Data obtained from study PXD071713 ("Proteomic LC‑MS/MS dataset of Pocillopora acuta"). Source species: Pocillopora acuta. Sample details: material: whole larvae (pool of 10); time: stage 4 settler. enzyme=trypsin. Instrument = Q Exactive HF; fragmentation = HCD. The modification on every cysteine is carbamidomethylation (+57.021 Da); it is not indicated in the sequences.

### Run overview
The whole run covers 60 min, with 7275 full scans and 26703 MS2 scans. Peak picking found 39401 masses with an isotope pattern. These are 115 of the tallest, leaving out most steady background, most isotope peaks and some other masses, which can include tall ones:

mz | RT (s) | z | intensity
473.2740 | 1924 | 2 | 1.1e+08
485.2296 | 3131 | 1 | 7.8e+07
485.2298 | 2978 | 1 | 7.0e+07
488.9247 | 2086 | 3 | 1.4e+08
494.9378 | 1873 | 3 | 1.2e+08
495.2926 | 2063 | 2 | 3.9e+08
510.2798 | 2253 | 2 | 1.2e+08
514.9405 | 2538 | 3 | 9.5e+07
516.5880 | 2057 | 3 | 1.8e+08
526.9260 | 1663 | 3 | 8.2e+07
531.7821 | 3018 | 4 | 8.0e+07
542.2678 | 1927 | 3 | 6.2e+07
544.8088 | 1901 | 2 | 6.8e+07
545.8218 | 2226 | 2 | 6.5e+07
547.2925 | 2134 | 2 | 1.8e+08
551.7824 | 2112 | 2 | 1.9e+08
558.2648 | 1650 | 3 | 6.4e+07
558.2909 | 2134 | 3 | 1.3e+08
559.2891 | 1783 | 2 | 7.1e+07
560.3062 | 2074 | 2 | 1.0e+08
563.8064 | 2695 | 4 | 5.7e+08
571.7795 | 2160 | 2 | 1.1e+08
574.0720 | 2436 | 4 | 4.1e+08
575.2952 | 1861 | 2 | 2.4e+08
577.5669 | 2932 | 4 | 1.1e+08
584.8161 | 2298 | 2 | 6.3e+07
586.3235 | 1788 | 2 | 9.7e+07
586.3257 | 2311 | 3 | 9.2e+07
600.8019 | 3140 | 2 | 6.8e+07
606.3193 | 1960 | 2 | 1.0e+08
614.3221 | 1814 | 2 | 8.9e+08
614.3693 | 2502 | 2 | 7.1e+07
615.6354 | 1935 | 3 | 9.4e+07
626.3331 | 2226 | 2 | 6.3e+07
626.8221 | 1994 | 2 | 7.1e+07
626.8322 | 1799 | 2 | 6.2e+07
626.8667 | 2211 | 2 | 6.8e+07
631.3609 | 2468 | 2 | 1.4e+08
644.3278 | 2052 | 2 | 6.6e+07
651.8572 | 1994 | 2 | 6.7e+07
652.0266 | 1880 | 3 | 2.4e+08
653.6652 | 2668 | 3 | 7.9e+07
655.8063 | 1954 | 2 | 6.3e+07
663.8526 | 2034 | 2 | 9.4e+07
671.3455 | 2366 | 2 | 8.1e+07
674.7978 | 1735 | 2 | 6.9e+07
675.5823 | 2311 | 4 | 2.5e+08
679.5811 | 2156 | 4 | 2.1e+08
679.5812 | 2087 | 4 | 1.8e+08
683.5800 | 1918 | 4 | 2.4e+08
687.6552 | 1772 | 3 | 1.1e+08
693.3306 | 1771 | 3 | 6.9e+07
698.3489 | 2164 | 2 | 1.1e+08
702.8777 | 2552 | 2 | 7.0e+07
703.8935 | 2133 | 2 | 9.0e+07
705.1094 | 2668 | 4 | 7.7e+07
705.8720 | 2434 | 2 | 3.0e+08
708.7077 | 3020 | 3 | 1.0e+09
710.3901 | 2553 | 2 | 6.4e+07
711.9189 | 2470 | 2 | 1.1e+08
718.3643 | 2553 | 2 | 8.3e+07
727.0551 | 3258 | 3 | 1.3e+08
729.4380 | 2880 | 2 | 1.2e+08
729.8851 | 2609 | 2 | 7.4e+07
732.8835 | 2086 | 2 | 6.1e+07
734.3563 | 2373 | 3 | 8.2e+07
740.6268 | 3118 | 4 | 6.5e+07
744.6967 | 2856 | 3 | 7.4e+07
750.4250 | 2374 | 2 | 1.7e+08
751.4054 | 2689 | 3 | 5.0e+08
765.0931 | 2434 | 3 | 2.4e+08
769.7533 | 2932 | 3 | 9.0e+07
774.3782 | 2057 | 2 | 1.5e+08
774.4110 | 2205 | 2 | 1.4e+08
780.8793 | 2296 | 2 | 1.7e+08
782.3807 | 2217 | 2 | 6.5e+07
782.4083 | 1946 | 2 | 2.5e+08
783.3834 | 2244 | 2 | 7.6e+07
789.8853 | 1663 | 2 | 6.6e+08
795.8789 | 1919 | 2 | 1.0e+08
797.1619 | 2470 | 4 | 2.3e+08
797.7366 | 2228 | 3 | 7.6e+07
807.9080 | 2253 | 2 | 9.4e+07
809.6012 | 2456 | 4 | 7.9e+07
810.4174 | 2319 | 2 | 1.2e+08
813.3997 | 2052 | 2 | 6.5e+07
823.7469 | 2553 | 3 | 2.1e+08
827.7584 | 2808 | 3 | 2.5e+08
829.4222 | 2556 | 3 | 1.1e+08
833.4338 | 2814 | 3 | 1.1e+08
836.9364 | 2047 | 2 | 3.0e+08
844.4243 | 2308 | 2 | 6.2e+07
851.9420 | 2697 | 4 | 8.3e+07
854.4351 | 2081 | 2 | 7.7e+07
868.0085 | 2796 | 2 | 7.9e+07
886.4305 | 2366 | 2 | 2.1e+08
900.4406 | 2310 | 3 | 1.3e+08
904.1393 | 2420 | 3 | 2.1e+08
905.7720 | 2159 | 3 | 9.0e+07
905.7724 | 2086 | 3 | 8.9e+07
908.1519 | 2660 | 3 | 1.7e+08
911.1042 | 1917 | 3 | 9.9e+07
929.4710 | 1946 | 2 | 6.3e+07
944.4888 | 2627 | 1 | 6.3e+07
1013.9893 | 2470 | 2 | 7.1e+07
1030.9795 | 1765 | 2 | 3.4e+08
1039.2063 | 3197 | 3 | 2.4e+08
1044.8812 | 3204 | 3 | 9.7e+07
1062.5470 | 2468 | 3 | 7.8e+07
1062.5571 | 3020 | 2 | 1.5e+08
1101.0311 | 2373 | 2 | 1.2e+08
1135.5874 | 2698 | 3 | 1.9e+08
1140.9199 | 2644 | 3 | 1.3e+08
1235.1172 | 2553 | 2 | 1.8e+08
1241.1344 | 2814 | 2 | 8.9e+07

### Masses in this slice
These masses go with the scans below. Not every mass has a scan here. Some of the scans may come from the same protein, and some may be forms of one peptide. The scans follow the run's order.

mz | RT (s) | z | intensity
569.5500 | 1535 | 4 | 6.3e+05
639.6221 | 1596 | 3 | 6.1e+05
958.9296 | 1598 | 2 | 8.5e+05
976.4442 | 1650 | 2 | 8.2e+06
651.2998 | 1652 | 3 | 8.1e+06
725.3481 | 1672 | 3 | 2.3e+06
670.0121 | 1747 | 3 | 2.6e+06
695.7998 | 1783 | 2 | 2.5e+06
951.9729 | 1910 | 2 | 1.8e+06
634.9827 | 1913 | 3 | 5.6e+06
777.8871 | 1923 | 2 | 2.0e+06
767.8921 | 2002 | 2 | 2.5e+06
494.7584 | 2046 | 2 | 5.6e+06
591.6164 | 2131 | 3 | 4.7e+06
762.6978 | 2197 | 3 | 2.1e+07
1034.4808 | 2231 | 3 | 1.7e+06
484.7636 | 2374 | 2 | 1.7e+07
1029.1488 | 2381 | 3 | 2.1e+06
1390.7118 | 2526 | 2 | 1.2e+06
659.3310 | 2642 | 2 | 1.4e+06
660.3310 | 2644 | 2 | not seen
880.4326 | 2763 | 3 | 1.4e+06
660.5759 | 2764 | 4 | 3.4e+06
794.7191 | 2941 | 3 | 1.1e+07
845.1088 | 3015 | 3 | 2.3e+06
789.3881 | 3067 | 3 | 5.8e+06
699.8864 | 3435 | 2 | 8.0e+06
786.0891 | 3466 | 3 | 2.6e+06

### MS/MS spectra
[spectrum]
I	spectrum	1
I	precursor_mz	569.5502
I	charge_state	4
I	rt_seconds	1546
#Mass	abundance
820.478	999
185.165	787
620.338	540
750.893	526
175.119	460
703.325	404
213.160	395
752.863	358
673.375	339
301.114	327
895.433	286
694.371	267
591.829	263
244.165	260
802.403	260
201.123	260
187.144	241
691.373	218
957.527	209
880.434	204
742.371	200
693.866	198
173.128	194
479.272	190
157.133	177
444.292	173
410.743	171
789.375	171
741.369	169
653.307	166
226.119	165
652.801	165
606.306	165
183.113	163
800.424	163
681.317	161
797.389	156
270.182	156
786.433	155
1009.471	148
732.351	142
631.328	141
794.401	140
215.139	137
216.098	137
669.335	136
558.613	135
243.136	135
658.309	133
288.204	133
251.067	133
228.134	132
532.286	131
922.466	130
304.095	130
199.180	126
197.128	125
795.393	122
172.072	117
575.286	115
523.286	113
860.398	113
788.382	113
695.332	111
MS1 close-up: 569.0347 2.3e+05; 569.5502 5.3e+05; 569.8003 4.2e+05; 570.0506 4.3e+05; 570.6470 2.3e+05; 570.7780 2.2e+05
Peak identities:
mz,ion
820.478,y8
185.165,a2
620.338,y12++
750.893,y14++
175.119,y1
213.160,b2
694.371,y13++ isotope
591.829,y11++
957.527,y9
693.866,y13++
479.272,y9++
444.292,y4
410.743,y8++
800.424,y15++
270.182,internal-GVL
288.204,y2
575.286,b5
Match: LVTNM[Oxidation]TVNFGPQHPAAHGVLR
How sure: 99%
From: Complex I-49kD (pdam_00001854, A0A3M6TNT9, Pocillopora damicornis)

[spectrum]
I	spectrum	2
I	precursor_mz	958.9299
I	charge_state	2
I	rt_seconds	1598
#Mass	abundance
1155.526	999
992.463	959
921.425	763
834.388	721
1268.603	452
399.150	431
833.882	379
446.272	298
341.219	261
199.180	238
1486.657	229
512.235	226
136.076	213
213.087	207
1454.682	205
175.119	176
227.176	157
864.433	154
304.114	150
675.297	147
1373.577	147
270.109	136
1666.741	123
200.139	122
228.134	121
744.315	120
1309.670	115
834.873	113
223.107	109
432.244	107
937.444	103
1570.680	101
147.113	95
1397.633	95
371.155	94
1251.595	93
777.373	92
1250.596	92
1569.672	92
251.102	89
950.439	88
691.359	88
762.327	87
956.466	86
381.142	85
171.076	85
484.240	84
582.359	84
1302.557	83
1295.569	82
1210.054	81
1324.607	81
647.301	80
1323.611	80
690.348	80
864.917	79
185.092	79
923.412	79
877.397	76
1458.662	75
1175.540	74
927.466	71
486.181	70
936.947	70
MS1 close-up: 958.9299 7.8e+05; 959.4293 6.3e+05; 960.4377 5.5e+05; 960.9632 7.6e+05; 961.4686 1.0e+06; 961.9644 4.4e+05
Peak identities:
mz,ion
1155.526,y11
992.463,y10
921.425,y9
834.388,y8
1268.603,y12
399.150,internal-PDGE
833.882,y16++
446.272,y4
512.235,internal-PDGEL
136.076,immonium Y
213.087,internal-PD
1454.682,y14
175.119,y1
675.297,internal-PDGELY
270.109,internal-PDG
1666.741,y16
744.315,b7-H2O
223.107,a2
1251.595,y12-NH3
777.373,y7
1250.596,y12-H2O
251.102,b2
762.327,b7
690.348,y6
185.092,internal-SP
877.397,y17++
Match: YSPDGELYASGSEDGTLR
How sure: 99%
From: Serine-threonine kinase receptor-associated protein (pdam_00006432, A0A3M6UY60, Pocillopora damicornis)

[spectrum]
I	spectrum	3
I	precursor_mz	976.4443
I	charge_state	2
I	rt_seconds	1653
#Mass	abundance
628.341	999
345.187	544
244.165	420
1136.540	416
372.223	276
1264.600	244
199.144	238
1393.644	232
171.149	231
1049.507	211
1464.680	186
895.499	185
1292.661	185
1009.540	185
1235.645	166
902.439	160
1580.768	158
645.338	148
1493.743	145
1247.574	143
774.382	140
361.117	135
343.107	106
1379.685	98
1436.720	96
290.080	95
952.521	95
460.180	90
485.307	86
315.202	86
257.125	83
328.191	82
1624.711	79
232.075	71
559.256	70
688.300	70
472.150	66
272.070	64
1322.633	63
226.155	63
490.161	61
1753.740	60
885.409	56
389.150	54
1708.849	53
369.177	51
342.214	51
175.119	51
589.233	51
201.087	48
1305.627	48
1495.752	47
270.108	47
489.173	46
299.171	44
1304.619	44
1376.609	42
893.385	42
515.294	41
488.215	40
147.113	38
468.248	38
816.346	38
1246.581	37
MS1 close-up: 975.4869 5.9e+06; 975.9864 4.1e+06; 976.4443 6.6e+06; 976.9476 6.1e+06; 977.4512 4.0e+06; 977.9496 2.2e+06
Peak identities:
mz,ion
244.165,y2
1136.540,y10
372.223,y4
1264.600,y11
199.144,b2
1393.644,y12
171.149,a2
1049.507,y9
1464.680,y13
902.439,y8
645.338,y6
1247.574,y11-NH3
774.382,y7
361.117,internal-ECA
343.107,internal-ECA-H2O
290.080,internal-EC
485.307,y5
315.202,y3
328.191,b3
1624.711,y14
232.075,internal-CA
559.256,b5
688.300,b6
272.070,internal-EC-H2O
226.155,y2-H2O
490.161,internal-ECAE
1753.740,y15
885.409,y8-NH3
389.150,internal-VEC
201.087,internal-AE
489.173,internal-CAEQ
1376.609,y12-NH3
488.215,b4
147.113,y1
816.346,b7
1246.581,y11-H2O
Match: VVECAEQSFQECIGAPK
How sure: 99%
From: IMS import disulfide relay-system CHCH-CHCH-like Cx9C domain-containing protein (pdam_00004326, A0A3M6T8D6, Pocillopora damicornis)

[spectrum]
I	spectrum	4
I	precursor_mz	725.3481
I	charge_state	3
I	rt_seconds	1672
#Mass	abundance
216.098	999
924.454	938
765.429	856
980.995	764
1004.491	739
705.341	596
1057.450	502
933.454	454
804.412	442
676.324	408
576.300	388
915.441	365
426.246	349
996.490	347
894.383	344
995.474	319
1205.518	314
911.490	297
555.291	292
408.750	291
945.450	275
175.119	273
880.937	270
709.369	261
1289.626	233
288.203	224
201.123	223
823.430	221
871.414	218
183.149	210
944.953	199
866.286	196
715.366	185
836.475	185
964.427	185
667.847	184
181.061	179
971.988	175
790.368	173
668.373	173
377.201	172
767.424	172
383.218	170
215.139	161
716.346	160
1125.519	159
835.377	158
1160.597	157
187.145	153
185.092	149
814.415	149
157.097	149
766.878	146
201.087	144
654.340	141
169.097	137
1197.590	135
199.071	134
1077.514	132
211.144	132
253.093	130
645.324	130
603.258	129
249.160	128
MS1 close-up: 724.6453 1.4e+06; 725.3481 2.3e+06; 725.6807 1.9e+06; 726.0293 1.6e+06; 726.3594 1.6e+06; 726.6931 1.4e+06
Peak identities:
mz,ion
995.474,y17++
911.490,y8
945.450,y16++ isotope
175.119,y1
871.414,y15++
944.953,y16++
715.366,y6
790.368,b7
185.092,b2
157.097,a2
Match: SPTFDEIDRSDPVAFHNAR
How sure: 90%
From: NADH dehydrogenase [ubiquinone] 1 beta subcomplex subunit 10 (pdam_00011822, A0A3M6TAI1, Pocillopora damicornis)

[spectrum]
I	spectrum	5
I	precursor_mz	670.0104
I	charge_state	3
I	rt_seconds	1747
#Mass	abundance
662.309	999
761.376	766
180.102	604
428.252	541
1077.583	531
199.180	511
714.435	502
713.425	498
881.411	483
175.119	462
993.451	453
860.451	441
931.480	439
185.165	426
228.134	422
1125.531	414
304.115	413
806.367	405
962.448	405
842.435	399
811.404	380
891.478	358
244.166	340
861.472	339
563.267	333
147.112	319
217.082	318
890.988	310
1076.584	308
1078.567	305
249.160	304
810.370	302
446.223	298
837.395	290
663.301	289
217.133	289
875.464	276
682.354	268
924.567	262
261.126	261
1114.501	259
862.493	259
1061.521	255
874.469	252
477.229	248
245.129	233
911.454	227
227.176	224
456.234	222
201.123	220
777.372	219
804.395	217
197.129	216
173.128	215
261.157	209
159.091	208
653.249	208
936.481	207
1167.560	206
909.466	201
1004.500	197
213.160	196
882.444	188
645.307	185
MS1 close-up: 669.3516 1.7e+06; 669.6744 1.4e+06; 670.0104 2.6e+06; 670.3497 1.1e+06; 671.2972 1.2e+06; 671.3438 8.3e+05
Peak identities:
mz,ion
662.309,y6
761.376,y7
860.451,y8
931.480,y9
228.134,b2
842.435,y8-H2O
811.404,y15++
147.112,y1
1078.567,y10
1061.521,y10-NH3
477.229,y4
911.454,b9-H2O
261.157,y2
Match: VQASLQSNTFAVVGQSENK at M+1
How sure: 99%
From: Transcription factor BTF3 (pdam_00015091, A0A3M6UMN4, Pocillopora damicornis)

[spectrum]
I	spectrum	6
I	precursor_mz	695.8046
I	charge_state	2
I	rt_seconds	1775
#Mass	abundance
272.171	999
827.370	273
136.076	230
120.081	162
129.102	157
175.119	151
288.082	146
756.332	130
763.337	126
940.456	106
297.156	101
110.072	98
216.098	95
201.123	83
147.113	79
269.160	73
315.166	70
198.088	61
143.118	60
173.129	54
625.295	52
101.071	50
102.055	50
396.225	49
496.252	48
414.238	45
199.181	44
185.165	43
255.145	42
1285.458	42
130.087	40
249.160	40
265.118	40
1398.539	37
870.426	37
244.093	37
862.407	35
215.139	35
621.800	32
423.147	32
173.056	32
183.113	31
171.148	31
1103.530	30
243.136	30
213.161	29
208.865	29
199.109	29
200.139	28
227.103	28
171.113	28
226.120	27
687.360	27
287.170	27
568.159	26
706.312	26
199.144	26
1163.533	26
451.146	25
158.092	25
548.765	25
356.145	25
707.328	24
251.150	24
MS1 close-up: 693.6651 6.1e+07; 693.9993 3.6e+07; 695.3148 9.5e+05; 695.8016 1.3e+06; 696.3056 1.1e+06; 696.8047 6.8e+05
Peak identities:
mz,ion
827.370,y7
136.076,immonium Y
175.119,y1
288.082,b3
756.332,y6
940.456,y8
625.295,y5
102.055,immonium E
496.252,y4
173.056,b2
451.146,b4
158.092,y1-NH3
Match: DGDYLAMEYTGR
How sure: 90%
From: peptidylprolyl isomerase (pdam_00016920, A0A3M6UKZ7, Pocillopora damicornis)

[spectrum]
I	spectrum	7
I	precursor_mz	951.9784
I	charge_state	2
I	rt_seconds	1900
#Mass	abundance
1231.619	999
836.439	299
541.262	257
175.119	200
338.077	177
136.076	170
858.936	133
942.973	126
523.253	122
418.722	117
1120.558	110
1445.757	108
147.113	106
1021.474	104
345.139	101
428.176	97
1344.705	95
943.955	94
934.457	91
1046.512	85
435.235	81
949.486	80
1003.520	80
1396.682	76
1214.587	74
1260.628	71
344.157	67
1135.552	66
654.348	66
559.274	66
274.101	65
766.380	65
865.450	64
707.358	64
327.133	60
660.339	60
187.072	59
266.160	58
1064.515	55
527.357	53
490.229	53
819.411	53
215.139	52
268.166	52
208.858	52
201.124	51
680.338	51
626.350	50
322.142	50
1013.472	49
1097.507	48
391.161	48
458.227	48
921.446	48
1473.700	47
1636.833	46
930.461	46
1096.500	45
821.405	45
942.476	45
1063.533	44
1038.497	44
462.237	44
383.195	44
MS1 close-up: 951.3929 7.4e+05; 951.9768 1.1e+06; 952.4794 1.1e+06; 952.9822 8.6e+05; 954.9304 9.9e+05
Peak identities:
mz,ion
836.439,y7
175.119,y1
136.076,immonium Y
858.936,y15++
942.973,precursor-H2O++
1021.474,y9-NH3
934.457,b9-H2O
435.235,y3
1396.682,y12-NH3
274.101,internal-DGT
766.380,b7
865.450,b8
707.358,y12++
187.072,b2
490.229,b5
819.411,y7-NH3
391.161,b4
1038.497,y9
462.237,a5
Match: GEFGVYLVSDGTSRPYR
How sure: 90%
From: Complex I-49kD (pdam_00001854, A0A3M6TNT9, Pocillopora damicornis)

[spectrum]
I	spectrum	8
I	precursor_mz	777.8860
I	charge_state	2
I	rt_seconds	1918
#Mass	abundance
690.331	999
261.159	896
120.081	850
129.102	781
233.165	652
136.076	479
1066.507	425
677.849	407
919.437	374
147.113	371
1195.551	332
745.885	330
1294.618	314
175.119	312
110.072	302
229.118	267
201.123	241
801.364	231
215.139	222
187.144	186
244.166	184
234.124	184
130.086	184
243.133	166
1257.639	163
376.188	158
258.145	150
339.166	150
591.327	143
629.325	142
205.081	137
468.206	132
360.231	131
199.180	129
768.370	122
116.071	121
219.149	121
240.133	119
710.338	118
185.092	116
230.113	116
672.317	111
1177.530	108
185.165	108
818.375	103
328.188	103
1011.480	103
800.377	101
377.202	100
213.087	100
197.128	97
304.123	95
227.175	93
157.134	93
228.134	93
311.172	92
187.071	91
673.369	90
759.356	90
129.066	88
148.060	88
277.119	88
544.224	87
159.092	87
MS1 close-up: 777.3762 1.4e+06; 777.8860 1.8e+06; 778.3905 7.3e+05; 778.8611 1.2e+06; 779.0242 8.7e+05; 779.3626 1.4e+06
Peak identities:
mz,ion
690.331,y6
261.159,b2
120.081,immonium F
129.102,y1-H2O
233.165,a2
1066.507,y9
919.437,y8
147.113,y1
1195.551,y10
1294.618,y11
229.118,internal-VE
201.123,internal-VE-CO
801.364,y7-NH3
130.086,y1-NH3
376.188,internal-FVE
258.145,y2-H2O
360.231,b3
185.092,internal-PS
230.113,internal-TQ
672.317,y6-H2O
1177.530,y10-H2O
800.377,y7-H2O
377.202,y3
277.119,internal-EF
544.224,internal-PSETE
Match: IFVEFTQPSETEK
How sure: 99%
From: RRM domain-containing protein (pdam_00002155, A0A3M6U164, Pocillopora damicornis)

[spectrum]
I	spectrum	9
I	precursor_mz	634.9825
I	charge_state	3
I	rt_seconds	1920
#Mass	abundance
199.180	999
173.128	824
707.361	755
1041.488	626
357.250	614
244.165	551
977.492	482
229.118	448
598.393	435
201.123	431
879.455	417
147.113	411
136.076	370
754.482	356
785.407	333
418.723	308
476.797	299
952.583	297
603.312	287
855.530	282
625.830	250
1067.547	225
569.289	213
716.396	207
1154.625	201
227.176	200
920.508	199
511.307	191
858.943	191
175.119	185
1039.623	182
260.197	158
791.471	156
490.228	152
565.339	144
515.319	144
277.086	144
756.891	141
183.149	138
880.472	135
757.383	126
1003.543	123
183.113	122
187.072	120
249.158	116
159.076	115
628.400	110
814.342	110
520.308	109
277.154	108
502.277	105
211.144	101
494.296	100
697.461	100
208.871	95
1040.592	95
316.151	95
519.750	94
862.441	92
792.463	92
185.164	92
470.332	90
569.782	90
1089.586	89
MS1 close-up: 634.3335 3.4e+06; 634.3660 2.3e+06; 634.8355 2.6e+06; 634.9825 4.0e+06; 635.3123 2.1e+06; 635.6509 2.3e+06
The same neutral mass as scan 7, in a different charge state and at about the same time. The peaks in common include scan 7's b2, b5, y1, y12++ and y15++.
Peak identities:
mz,ion
707.361,y12++
136.076,immonium Y
785.407,y14++
418.723,y7++
625.830,y11++
569.289,y10++
858.943,y15++
175.119,y1
490.228,b5
756.891,y13++
187.072,b2
159.076,a2
519.750,y9++
Match: GEFGVYLVSDGTSRPYR
How sure: 99%
From: Complex I-49kD (pdam_00001854, A0A3M6TNT9, Pocillopora damicornis)
Likely also present: LDSPTGVGALPLK, 2+, precursor 634.37. Ions: y1 147.113, b2 229.118, y2 260.197, b3 316.151, y3 357.250, y4 470.332, y6 598.393, y7 697.461, y8 754.482, y9 855.530, y10 952.583, y11 1039.623

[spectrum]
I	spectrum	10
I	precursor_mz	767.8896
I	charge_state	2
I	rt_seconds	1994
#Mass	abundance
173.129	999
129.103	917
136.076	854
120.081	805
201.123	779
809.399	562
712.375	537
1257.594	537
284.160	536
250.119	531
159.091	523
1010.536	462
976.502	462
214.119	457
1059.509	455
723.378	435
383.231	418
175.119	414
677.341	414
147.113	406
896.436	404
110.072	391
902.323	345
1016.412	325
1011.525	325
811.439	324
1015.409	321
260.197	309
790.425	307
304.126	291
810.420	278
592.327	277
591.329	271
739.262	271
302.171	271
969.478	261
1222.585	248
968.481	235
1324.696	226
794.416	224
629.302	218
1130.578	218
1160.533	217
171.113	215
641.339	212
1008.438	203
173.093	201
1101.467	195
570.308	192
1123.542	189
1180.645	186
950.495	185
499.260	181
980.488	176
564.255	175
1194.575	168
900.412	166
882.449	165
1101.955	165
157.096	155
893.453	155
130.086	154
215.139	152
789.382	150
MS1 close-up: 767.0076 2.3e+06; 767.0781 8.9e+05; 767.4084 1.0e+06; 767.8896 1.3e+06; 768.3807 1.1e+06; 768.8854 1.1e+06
Peak identities:
mz,ion
129.103,y1-H2O
136.076,immonium Y
214.119,b3
147.113,y1
260.197,y2
1222.585,y10
980.488,y8
130.086,y1-NH3
Match: GGVVNQEDLYEALK
How sure: 75%
Runners-up: other (25%)
From: Glyoxylate reductase/hydroxypyruvate reductase (pdam_00007961, A0A3M6UFC4, Pocillopora damicornis), if the peptide is right

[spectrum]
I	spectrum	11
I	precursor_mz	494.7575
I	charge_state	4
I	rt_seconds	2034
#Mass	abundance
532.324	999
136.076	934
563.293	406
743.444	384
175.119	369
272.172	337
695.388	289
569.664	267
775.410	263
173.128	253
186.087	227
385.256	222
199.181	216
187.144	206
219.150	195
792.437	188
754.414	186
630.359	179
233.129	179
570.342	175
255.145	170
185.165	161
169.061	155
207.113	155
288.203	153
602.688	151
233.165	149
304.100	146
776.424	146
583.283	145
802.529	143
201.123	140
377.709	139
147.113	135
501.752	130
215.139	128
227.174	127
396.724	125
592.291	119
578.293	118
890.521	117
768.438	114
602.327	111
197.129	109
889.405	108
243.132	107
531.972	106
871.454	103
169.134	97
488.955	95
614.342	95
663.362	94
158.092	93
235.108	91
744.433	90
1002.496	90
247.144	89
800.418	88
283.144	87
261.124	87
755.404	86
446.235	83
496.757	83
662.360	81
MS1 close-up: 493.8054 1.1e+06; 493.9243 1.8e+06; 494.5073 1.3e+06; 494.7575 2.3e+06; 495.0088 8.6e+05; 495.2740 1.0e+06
Peak identities: -
Match: no reliable match

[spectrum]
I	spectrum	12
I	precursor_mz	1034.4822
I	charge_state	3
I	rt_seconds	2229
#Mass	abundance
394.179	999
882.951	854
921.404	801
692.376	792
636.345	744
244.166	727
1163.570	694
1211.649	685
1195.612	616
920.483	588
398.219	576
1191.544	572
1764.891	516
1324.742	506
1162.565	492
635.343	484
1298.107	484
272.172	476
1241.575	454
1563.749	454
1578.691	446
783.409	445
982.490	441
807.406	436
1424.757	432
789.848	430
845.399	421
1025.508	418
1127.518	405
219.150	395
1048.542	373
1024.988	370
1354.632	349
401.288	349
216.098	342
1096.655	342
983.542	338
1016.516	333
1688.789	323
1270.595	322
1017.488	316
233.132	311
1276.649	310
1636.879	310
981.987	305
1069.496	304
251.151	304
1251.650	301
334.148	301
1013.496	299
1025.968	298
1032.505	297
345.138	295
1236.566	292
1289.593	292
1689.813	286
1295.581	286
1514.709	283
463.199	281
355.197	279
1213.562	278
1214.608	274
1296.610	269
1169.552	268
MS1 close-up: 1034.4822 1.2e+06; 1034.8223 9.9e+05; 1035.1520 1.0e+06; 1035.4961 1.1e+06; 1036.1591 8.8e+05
Peak identities:
mz,ion
394.179,b3
882.951,y15++
692.376,y6
1195.612,y10
920.483,y8
1191.544,y20++
1764.891,y15
635.343,y5
1298.107,y22++
272.172,y2
807.406,y7
1424.757,y12
219.150,a2
1048.542,y9
1354.632,y23++
1069.496,y18++
345.138,internal-QDT
1289.593,y22-NH3++
Match: FVM[Oxidation]INVEDDEEPQDTKFQIDGSYIPR
How sure: 99%
From: Thioredoxin domain-containing protein 12 (pdam_00022794, A0A3M6UI01, Pocillopora damicornis)

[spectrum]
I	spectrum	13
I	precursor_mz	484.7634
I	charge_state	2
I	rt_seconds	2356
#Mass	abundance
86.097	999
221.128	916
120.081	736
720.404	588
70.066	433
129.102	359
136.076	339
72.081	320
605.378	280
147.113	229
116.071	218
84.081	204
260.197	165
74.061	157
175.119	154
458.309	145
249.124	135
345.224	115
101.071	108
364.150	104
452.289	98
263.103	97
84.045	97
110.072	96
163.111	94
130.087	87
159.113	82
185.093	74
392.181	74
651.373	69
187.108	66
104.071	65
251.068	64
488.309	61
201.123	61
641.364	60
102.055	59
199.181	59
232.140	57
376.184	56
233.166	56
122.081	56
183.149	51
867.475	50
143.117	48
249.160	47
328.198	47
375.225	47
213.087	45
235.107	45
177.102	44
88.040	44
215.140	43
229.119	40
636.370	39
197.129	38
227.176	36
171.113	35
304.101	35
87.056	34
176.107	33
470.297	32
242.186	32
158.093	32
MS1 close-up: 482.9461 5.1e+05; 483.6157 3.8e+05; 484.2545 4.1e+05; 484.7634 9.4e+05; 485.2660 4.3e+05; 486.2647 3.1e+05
Peak identities:
mz,ion
86.097,immonium L/I
221.128,a2
120.081,immonium F
720.404,y6
605.378,y5
74.061,a1
175.119,y1
458.309,y4
249.124,b2
345.224,y3
364.150,b3
263.103,internal-FD
199.181,internal-IL-CO
232.140,y2
376.184,internal-DFI
867.475,y7
143.117,internal-LG-CO
328.198,y3-NH3
235.107,internal-FD-CO
88.040,immonium D
227.176,internal-IL
171.113,internal-LG
158.093,y1-NH3
Match: TFDFILGR
How sure: 99%
From: peptidylprolyl isomerase (pdam_00016920, A0A3M6UKZ7, Pocillopora damicornis)

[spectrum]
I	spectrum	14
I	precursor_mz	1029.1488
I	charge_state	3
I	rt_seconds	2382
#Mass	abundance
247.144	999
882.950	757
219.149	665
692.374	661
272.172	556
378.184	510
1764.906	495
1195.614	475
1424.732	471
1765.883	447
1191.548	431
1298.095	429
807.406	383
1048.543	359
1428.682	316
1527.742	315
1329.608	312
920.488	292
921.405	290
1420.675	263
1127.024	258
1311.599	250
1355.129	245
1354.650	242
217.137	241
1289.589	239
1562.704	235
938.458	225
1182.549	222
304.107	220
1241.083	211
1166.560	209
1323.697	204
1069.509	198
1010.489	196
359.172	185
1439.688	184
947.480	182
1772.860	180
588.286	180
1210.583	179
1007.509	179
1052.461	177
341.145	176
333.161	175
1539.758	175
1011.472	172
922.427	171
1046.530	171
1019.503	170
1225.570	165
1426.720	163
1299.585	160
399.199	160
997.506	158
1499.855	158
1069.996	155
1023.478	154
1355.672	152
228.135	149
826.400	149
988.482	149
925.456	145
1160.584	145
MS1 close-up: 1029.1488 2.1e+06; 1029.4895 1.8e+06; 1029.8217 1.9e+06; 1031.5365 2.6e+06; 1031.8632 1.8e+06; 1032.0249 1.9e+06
Compared with scan 12, the neutral mass is about 16.00 Da lighter. Shared peaks include scan 12's y10, y12, y15, y15++, y18++, y20++, y22++ and y23++. Shifted by that mass: that scan's b3 to 378.184.
Peak identities:
mz,ion
247.144,b2
882.950,y15++
219.149,a2
692.374,y6
272.172,y2
378.184,b3
1764.906,y15
1195.614,y10
1424.732,y12
1191.548,y20++
1298.095,y22++
807.406,y7
1048.543,y9
920.488,y8
1127.024,y19++
1354.650,y23++
1289.589,y22-NH3++
938.458,y16-H2O++
1182.549,y20-H2O++
1241.083,y21++
1323.697,y11
1069.509,y18++
947.480,y16++
588.286,b5-NH3
341.145,internal-PQD
1539.758,y13
1023.478,precursor-NH3+++
228.135,internal-IN
Match: FVMINVEDDEEPQDTKFQIDGSYIPR
How sure: 99%
From: Thioredoxin domain-containing protein 12 (pdam_00022794, A0A3M6UI01, Pocillopora damicornis)

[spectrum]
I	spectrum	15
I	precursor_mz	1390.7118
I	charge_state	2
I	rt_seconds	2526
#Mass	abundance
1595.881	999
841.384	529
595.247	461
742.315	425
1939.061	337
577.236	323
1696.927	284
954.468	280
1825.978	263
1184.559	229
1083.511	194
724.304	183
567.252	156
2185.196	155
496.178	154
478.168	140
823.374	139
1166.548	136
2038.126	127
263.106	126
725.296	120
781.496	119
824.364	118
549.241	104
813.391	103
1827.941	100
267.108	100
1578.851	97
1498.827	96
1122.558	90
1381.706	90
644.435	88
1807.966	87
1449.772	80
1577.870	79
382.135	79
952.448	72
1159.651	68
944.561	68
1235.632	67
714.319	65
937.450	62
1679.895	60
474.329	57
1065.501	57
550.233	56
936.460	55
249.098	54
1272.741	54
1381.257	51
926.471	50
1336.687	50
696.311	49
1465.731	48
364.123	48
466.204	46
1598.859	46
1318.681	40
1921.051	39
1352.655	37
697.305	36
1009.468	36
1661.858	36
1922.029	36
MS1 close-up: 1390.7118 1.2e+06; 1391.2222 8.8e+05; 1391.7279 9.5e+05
Peak identities: -
Match: unknown

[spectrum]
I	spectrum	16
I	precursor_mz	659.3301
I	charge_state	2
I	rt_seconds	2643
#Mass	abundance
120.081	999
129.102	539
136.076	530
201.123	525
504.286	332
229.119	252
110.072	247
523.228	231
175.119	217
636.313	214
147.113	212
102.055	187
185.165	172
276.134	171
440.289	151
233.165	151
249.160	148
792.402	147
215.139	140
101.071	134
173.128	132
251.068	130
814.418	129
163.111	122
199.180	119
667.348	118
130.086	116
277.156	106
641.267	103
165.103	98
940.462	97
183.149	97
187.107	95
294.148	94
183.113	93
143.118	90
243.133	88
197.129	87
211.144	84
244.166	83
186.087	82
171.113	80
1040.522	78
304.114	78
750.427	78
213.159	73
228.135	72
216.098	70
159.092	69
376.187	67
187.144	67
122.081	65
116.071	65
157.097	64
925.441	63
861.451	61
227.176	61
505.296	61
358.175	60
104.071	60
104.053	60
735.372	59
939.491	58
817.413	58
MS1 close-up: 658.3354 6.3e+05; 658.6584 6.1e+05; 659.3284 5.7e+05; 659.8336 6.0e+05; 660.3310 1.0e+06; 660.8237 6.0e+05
Peak identities:
mz,ion
120.081,immonium F
129.102,y1-H2O
136.076,immonium Y
201.123,a2
504.286,y4
229.119,b2
147.113,y1
440.289,y4-CH4SO
101.071,immonium Q
814.418,y6
667.348,y5
130.086,y1-NH3
294.148,y2
376.187,b3
925.441,y7-NH3
358.175,b3-H2O
104.053,immonium M
Match: DLFQFYPLM[Oxidation]K
How sure: 99%
From: Uncharacterized protein (PMEA_00006544, A0AAU9WK93, Pocillopora meandrina)

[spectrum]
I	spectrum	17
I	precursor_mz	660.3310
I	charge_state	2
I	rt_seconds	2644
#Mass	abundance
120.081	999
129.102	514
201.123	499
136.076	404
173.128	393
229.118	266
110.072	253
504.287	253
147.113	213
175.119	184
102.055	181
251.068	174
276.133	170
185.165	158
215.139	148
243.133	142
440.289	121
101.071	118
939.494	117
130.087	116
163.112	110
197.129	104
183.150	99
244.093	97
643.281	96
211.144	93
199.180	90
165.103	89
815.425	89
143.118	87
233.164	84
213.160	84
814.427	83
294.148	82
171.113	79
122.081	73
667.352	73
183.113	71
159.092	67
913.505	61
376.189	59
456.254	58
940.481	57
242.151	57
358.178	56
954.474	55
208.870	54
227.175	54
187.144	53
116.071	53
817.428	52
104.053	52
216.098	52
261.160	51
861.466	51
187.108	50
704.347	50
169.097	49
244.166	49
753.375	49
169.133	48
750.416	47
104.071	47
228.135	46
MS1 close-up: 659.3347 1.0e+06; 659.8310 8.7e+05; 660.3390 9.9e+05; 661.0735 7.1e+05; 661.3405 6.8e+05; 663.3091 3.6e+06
Peak identities:
mz,ion
120.081,immonium F
129.102,y1-H2O
201.123,a2
136.076,immonium Y
229.118,b2
504.287,y4
147.113,y1
440.289,y4-CH4SO
101.071,immonium Q
130.087,y1-NH3
815.425,y6 isotope
814.427,y6
294.148,y2
667.352,y5
376.189,b3
358.178,b3-H2O
104.053,immonium M
750.416,y6-CH4SO
Match: DLFQFYPLM[Oxidation]K at M+2
How sure: 95%
From: Uncharacterized protein (PMEA_00006544, A0AAU9WK93, Pocillopora meandrina)

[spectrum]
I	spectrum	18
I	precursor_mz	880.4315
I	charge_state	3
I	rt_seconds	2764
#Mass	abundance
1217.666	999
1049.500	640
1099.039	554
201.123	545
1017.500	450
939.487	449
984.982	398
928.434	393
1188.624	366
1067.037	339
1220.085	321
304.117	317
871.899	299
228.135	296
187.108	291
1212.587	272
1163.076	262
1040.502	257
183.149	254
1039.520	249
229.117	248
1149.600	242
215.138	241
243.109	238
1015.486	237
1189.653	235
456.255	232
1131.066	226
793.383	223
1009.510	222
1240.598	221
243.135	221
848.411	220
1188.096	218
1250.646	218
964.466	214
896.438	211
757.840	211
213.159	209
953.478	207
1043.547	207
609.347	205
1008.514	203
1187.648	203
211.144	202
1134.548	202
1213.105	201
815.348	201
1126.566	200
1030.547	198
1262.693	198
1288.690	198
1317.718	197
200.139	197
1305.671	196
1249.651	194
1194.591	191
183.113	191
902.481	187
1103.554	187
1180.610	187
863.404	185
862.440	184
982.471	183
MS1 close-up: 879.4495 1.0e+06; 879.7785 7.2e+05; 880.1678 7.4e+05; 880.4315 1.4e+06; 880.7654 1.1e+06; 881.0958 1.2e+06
Peak identities:
mz,ion
1049.500,y17++
1099.039,y18++
201.123,b2
1017.500,y17-CH4SO++
984.982,y16++
928.434,y15++
1067.037,y18-CH4SO++
1220.085,y21++
871.899,y14++
228.135,internal-GAV
1163.076,y20++
1040.502,y17-H2O++
243.109,internal-NGA
1131.066,y20-CH4SO++
896.438,y15-CH4SO++
1134.548,y19++
815.348,y13++
183.113,b2-H2O
Match: SLNGAVELLLGCFREEDGQM[Oxidation]KEK
How sure: 90%
From: IMS import disulfide relay-system CHCH-CHCH-like Cx9C domain-containing protein (pdam_00004326, A0A3M6T8D6, Pocillopora damicornis)

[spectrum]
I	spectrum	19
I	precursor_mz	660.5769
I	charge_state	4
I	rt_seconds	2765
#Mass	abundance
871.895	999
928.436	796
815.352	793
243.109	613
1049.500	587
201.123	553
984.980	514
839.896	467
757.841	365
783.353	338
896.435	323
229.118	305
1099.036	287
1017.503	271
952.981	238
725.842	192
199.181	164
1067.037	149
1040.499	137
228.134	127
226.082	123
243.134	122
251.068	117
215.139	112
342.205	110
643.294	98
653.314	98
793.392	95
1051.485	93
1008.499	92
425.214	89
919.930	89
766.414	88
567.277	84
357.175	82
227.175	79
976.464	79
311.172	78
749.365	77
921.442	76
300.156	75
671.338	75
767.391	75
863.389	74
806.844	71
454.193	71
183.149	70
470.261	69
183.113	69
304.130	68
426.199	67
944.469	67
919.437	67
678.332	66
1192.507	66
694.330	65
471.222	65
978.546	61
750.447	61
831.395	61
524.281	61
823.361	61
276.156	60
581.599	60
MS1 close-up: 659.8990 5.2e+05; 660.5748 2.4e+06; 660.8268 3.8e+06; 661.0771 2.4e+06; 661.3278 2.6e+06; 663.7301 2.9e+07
Same neutral mass as scan 18, in a different charge state and at about the same time. Recurring here: scan 18's b2, y13++, y14++, y15++, y16++, y17++ and y18++.
Peak identities:
mz,ion
871.895,y14++
928.436,y15++
815.352,y13++
243.109,internal-NGA
1049.500,y17++
201.123,b2
984.980,y16++
839.896,y14-CH4SO++
783.353,y13-CH4SO++
896.435,y15-CH4SO++
229.118,internal-VE
1099.036,y18++
1017.503,y17-CH4SO++
952.981,y16-CH4SO++
199.181,internal-LL-CO
1067.037,y18-CH4SO++
1040.499,y17-H2O++
228.134,internal-LN
243.134,internal-EL
215.139,internal-EL-CO
342.205,internal-VEL
425.214,b5-H2O
919.930,y15-NH3++
766.414,b8-H2O
357.175,internal-GAVE
227.175,internal-LL
976.464,y16-NH3++
300.156,internal-AVE
671.338,b7
767.391,b8-NH3
863.389,y14-NH3++
806.844,y13-NH3++
183.113,b2-H2O
426.199,y7++
919.437,y15-H2O++
524.281,b6-H2O
276.156,y2
581.599,y14+++
Match: SLNGAVELLLGCFREEDGQM[Oxidation]KEK
How sure: 90%
From: IMS import disulfide relay-system CHCH-CHCH-like Cx9C domain-containing protein (pdam_00004326, A0A3M6T8D6, Pocillopora damicornis)

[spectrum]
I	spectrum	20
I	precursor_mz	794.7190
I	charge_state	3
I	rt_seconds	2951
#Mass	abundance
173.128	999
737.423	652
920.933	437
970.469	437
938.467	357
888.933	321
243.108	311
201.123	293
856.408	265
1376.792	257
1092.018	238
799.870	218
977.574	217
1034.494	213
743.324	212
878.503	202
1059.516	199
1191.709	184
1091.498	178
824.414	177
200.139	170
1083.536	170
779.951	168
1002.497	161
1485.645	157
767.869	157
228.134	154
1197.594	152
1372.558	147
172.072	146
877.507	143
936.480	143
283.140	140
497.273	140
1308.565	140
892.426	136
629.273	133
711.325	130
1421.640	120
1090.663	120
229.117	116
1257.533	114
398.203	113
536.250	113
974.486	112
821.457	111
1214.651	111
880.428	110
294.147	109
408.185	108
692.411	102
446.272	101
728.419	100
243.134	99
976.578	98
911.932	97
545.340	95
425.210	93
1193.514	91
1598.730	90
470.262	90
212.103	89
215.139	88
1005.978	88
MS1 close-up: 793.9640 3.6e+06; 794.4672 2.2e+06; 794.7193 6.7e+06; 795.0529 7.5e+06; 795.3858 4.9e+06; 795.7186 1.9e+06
Against scan 18, the neutral mass is about 257.14 Da lighter. Recurring here: scan 18's b2. Shifted by that mass, divided by the ion's charge: that scan's y14++ to 743.324 (y12++ here), y15++ to 799.870 (y13++ here), y16++ to 856.408 (y14++ here), y17++ to 920.933 (y15++ here), y18++ to 970.469 (y16++ here).
Peak identities:
mz,ion
173.128,a2
920.933,y15++
970.469,y16++
938.467,y16-CH4SO++
888.933,y15-CH4SO++
243.108,internal-NGA
201.123,b2
856.408,y14++
799.870,y13++
1034.494,y18++
743.324,y12++
824.414,y14-CH4SO++
1002.497,y18-CH4SO++
1485.645,y12
767.869,y13-CH4SO++
228.134,internal-GAV
1372.558,y11
1308.565,y11-CH4SO
711.325,y12-CH4SO++
1421.640,y12-CH4SO
294.147,y2
911.932,y15-H2O++
425.210,b5-H2O
1598.730,y13
1005.978,y17++
Match: SLNGAVELLLGCFREEDGQM[Oxidation]K
How sure: 99%
From: IMS import disulfide relay-system CHCH-CHCH-like Cx9C domain-containing protein (pdam_00004326, A0A3M6T8D6, Pocillopora damicornis)

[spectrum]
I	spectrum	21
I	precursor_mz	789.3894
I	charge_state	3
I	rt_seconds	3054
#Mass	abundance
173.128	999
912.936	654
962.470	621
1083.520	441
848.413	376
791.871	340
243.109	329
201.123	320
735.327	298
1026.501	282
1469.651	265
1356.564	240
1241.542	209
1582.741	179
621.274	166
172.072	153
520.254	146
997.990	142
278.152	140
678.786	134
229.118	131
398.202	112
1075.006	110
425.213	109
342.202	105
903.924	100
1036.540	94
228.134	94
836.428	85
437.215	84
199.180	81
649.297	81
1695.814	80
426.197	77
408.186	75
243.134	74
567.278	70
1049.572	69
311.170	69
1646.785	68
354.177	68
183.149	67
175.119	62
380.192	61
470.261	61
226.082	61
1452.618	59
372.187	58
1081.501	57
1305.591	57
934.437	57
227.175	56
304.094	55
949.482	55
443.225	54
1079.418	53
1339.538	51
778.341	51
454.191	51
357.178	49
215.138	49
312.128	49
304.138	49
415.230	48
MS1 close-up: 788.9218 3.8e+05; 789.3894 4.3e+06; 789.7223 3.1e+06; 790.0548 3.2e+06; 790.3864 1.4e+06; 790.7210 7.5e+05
Against scan 20, this peptide measures about 15.99 Da lighter. Shared peaks include that scan's b2. Moved by the same mass, divided by the ion's charge: scan 20's y2 to 278.152, y11 to 1356.564, y12 to 1469.651, y12++ to 735.327, y13 to 1582.741.
Peak identities:
mz,ion
173.128,a2
912.936,y15++
962.470,y16++
1083.520,y19++
848.413,y14++
791.871,y13++
243.109,internal-NGA
201.123,b2
735.327,y12++
1026.501,y18++
1469.651,y12
1356.564,y11
1582.741,y13
172.072,internal-NG
997.990,y17++
278.152,y2
678.786,y11++
229.118,internal-VE
1075.006,y19-NH3++
425.213,b5-H2O
342.202,internal-VEL
903.924,y15-H2O++
228.134,internal-LN
199.180,internal-LL-CO
1695.814,y14
426.197,b5-NH3
243.134,internal-EL
354.177,b4-H2O
1452.618,y12-NH3
372.187,b4
227.175,internal-LL
443.225,b5
1339.538,y11-NH3
357.178,internal-GAVE
215.138,internal-EL-CO
415.230,a5
Match: SLNGAVELLLGCFREEDGQMK
How sure: 99%
From: IMS import disulfide relay-system CHCH-CHCH-like Cx9C domain-containing protein (pdam_00004326, A0A3M6T8D6, Pocillopora damicornis)

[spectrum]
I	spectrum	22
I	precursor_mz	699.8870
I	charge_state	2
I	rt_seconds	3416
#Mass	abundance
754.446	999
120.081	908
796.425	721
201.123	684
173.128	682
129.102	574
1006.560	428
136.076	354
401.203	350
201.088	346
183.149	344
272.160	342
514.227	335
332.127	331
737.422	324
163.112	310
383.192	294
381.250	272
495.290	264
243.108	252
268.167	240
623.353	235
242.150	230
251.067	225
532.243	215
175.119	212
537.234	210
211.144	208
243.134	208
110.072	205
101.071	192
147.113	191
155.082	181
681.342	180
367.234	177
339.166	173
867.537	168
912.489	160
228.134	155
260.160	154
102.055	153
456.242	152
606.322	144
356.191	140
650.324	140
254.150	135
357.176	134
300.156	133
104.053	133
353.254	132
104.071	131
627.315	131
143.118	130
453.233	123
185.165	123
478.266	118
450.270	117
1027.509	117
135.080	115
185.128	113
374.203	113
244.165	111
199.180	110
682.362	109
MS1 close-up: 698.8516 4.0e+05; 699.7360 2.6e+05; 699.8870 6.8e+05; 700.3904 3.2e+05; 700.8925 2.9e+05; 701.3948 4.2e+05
Peak identities:
mz,ion
754.446,y7
201.123,b2
173.128,a2
401.203,b4
272.160,b3
332.127,internal-AEM
737.422,y7-NH3
383.192,b4-H2O
381.250,internal-LPGI
495.290,internal-PGILN
268.167,internal-LPG
623.353,internal-PGILNQ
242.150,y2-H2O
532.243,b5
243.134,y2-NH3
101.071,immonium Q
867.537,y8
912.489,b9
260.160,y2
102.055,immonium E
356.191,y3-H2O
254.150,b3-H2O
357.176,y3-NH3
104.053,immonium M
627.315,b6-H2O
374.203,y3
244.165,a3
Match: SIAEMLPGILNQL
How sure: 99%
From: Transcription factor BTF3 (pdam_00015091, A0A3M6UMN4, Pocillopora damicornis)

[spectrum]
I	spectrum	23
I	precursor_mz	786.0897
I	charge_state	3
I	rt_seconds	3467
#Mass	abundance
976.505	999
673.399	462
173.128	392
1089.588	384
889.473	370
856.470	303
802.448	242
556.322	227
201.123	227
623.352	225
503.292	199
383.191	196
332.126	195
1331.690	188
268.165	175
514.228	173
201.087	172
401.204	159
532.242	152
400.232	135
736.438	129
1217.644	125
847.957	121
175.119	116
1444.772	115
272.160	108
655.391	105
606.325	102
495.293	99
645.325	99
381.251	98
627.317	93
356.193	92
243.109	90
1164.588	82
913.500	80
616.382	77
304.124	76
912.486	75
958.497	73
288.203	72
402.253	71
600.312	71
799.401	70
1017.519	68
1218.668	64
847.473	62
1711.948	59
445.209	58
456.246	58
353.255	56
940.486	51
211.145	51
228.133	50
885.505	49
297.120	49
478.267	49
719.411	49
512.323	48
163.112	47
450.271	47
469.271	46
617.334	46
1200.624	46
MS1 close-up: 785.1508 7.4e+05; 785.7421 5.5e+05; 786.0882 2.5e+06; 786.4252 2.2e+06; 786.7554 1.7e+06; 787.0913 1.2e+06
Relative to scan 22, the neutral mass is about 957.49 Da heavier. Recurring here: that scan's b2, b3, b4, b5 and b9. Moved by the same mass: scan 22's y2 to 1217.644 (y11 here), y3 to 1331.690 (y12 here), y7 to 1711.948 (y16 here).
Peak identities:
mz,ion
976.505,y9
673.399,y6
173.128,a2
1089.588,y10
889.473,y8
856.470,y16++
802.448,y7
201.123,b2
623.352,internal-PGILNQ
503.292,y4
383.191,b4-H2O
332.126,internal-AEM
1331.690,y12
268.165,internal-LPG
514.228,b5-H2O
201.087,internal-AE
401.204,b4
532.242,b5
1217.644,y11
847.957,y16-NH3++
175.119,y1
1444.772,y13
272.160,b3
655.391,y6-H2O
495.293,internal-PGILN
645.325,b6
381.251,internal-LPGI
627.317,b6-H2O
356.193,internal-LNQ
243.109,internal-NQ
616.382,y5
912.486,b9
958.497,y9-H2O
288.203,y2
799.401,b8
847.473,y16-H2O++
1711.948,y16
445.209,internal-IAEM
211.145,internal-LP
228.133,internal-LN
617.334,a6
1200.624,y11-NH3
Match: SIAEMLPGILNQLSSEGLTNLR
How sure: 99%
From: Transcription factor BTF3 (pdam_00015091, A0A3M6UMN4, Pocillopora damicornis)

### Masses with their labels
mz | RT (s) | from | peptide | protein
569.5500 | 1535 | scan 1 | LVTNM[Oxidation]TVNFGPQHPAAHGVLR | Complex I-49kD (A0A3M6TNT9)
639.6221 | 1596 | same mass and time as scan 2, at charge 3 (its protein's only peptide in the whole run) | YSPDGELYASGSEDGTLR | Serine-threonine kinase receptor-associated protein (A0A3M6UY60) (rests on one peptide)
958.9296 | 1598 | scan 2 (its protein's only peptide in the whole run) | YSPDGELYASGSEDGTLR | Serine-threonine kinase receptor-associated protein (A0A3M6UY60) (rests on one peptide)
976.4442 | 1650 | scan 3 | VVECAEQSFQECIGAPK | IMS import disulfide relay-system CHCH-CHCH-like Cx9C domain-containing protein (A0A3M6T8D6)
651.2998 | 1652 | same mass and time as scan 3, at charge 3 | VVECAEQSFQECIGAPK | IMS import disulfide relay-system CHCH-CHCH-like Cx9C domain-containing protein (A0A3M6T8D6)
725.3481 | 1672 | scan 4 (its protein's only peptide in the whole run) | SPTFDEIDRSDPVAFHNAR | NADH dehydrogenase [ubiquinone] 1 beta subcomplex subunit 10 (A0A3M6TAI1) (rests on one peptide)
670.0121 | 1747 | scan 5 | VQASLQSNTFAVVGQSENK at M+1 | Transcription factor BTF3 (A0A3M6UMN4)
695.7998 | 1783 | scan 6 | DGDYLAMEYTGR | peptidylprolyl isomerase (A0A3M6UKZ7)
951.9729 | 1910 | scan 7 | GEFGVYLVSDGTSRPYR | Complex I-49kD (A0A3M6TNT9)
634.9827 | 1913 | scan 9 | GEFGVYLVSDGTSRPYR | Complex I-49kD (A0A3M6TNT9)
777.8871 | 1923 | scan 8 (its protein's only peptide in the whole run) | IFVEFTQPSETEK | RRM domain-containing protein (A0A3M6U164) (rests on one peptide)
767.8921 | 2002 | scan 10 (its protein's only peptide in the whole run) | GGVVNQEDLYEALK (uncertain) | Glyoxylate reductase/hydroxypyruvate reductase (A0A3M6UFC4), if the peptide is right (rests on one peptide)
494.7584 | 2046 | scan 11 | no label | -
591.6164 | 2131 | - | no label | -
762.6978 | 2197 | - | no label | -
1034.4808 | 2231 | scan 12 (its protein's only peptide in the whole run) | FVM[Oxidation]INVEDDEEPQDTKFQIDGSYIPR | Thioredoxin domain-containing protein 12 (A0A3M6UI01) (rests on one peptide)
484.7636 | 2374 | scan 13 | TFDFILGR | peptidylprolyl isomerase (A0A3M6UKZ7)
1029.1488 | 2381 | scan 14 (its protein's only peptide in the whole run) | FVMINVEDDEEPQDTKFQIDGSYIPR | Thioredoxin domain-containing protein 12 (A0A3M6UI01) (rests on one peptide)
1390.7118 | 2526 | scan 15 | no label | -
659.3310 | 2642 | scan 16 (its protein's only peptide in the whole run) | DLFQFYPLM[Oxidation]K | Uncharacterized protein (A0AAU9WK93) (rests on one peptide)
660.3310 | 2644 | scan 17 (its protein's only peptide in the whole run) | DLFQFYPLM[Oxidation]K at M+2 | Uncharacterized protein (A0AAU9WK93) (rests on one peptide)
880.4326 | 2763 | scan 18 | SLNGAVELLLGCFREEDGQM[Oxidation]KEK | IMS import disulfide relay-system CHCH-CHCH-like Cx9C domain-containing protein (A0A3M6T8D6)
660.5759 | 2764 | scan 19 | SLNGAVELLLGCFREEDGQM[Oxidation]KEK | IMS import disulfide relay-system CHCH-CHCH-like Cx9C domain-containing protein (A0A3M6T8D6)
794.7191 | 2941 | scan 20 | SLNGAVELLLGCFREEDGQM[Oxidation]K | IMS import disulfide relay-system CHCH-CHCH-like Cx9C domain-containing protein (A0A3M6T8D6)
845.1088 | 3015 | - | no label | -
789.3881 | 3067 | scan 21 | SLNGAVELLLGCFREEDGQMK | IMS import disulfide relay-system CHCH-CHCH-like Cx9C domain-containing protein (A0A3M6T8D6)
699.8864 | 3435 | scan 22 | SIAEMLPGILNQL | Transcription factor BTF3 (A0A3M6UMN4)
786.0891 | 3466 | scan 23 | SIAEMLPGILNQLSSEGLTNLR | Transcription factor BTF3 (A0A3M6UMN4)

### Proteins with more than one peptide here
- Scans 1, 7 and 9: 2 peptides of Complex I-49kD (pdam_00001854, A0A3M6TNT9, Pocillopora damicornis). These scans cover residues 79-99 and 369-385 of its 427 residues.
- Scans 3, 18, 19, 20 and 21: 3 peptides of IMS import disulfide relay-system CHCH-CHCH-like Cx9C domain-containing protein (pdam_00004326, A0A3M6T8D6, Pocillopora damicornis). These scans cover residues 58-80 and 99-115 of its 139 residues.
- Scans 5, 22 and 23: 3 peptides of Transcription factor BTF3 (pdam_00015091, A0A3M6UMN4, Pocillopora damicornis). These scans cover residues 86-126 of its 169 residues.
- Scans 6 and 13: 2 peptides of peptidylprolyl isomerase (pdam_00016920, A0A3M6UKZ7, Pocillopora damicornis). These scans cover residues 45-56 and 73-80 of its 217 residues.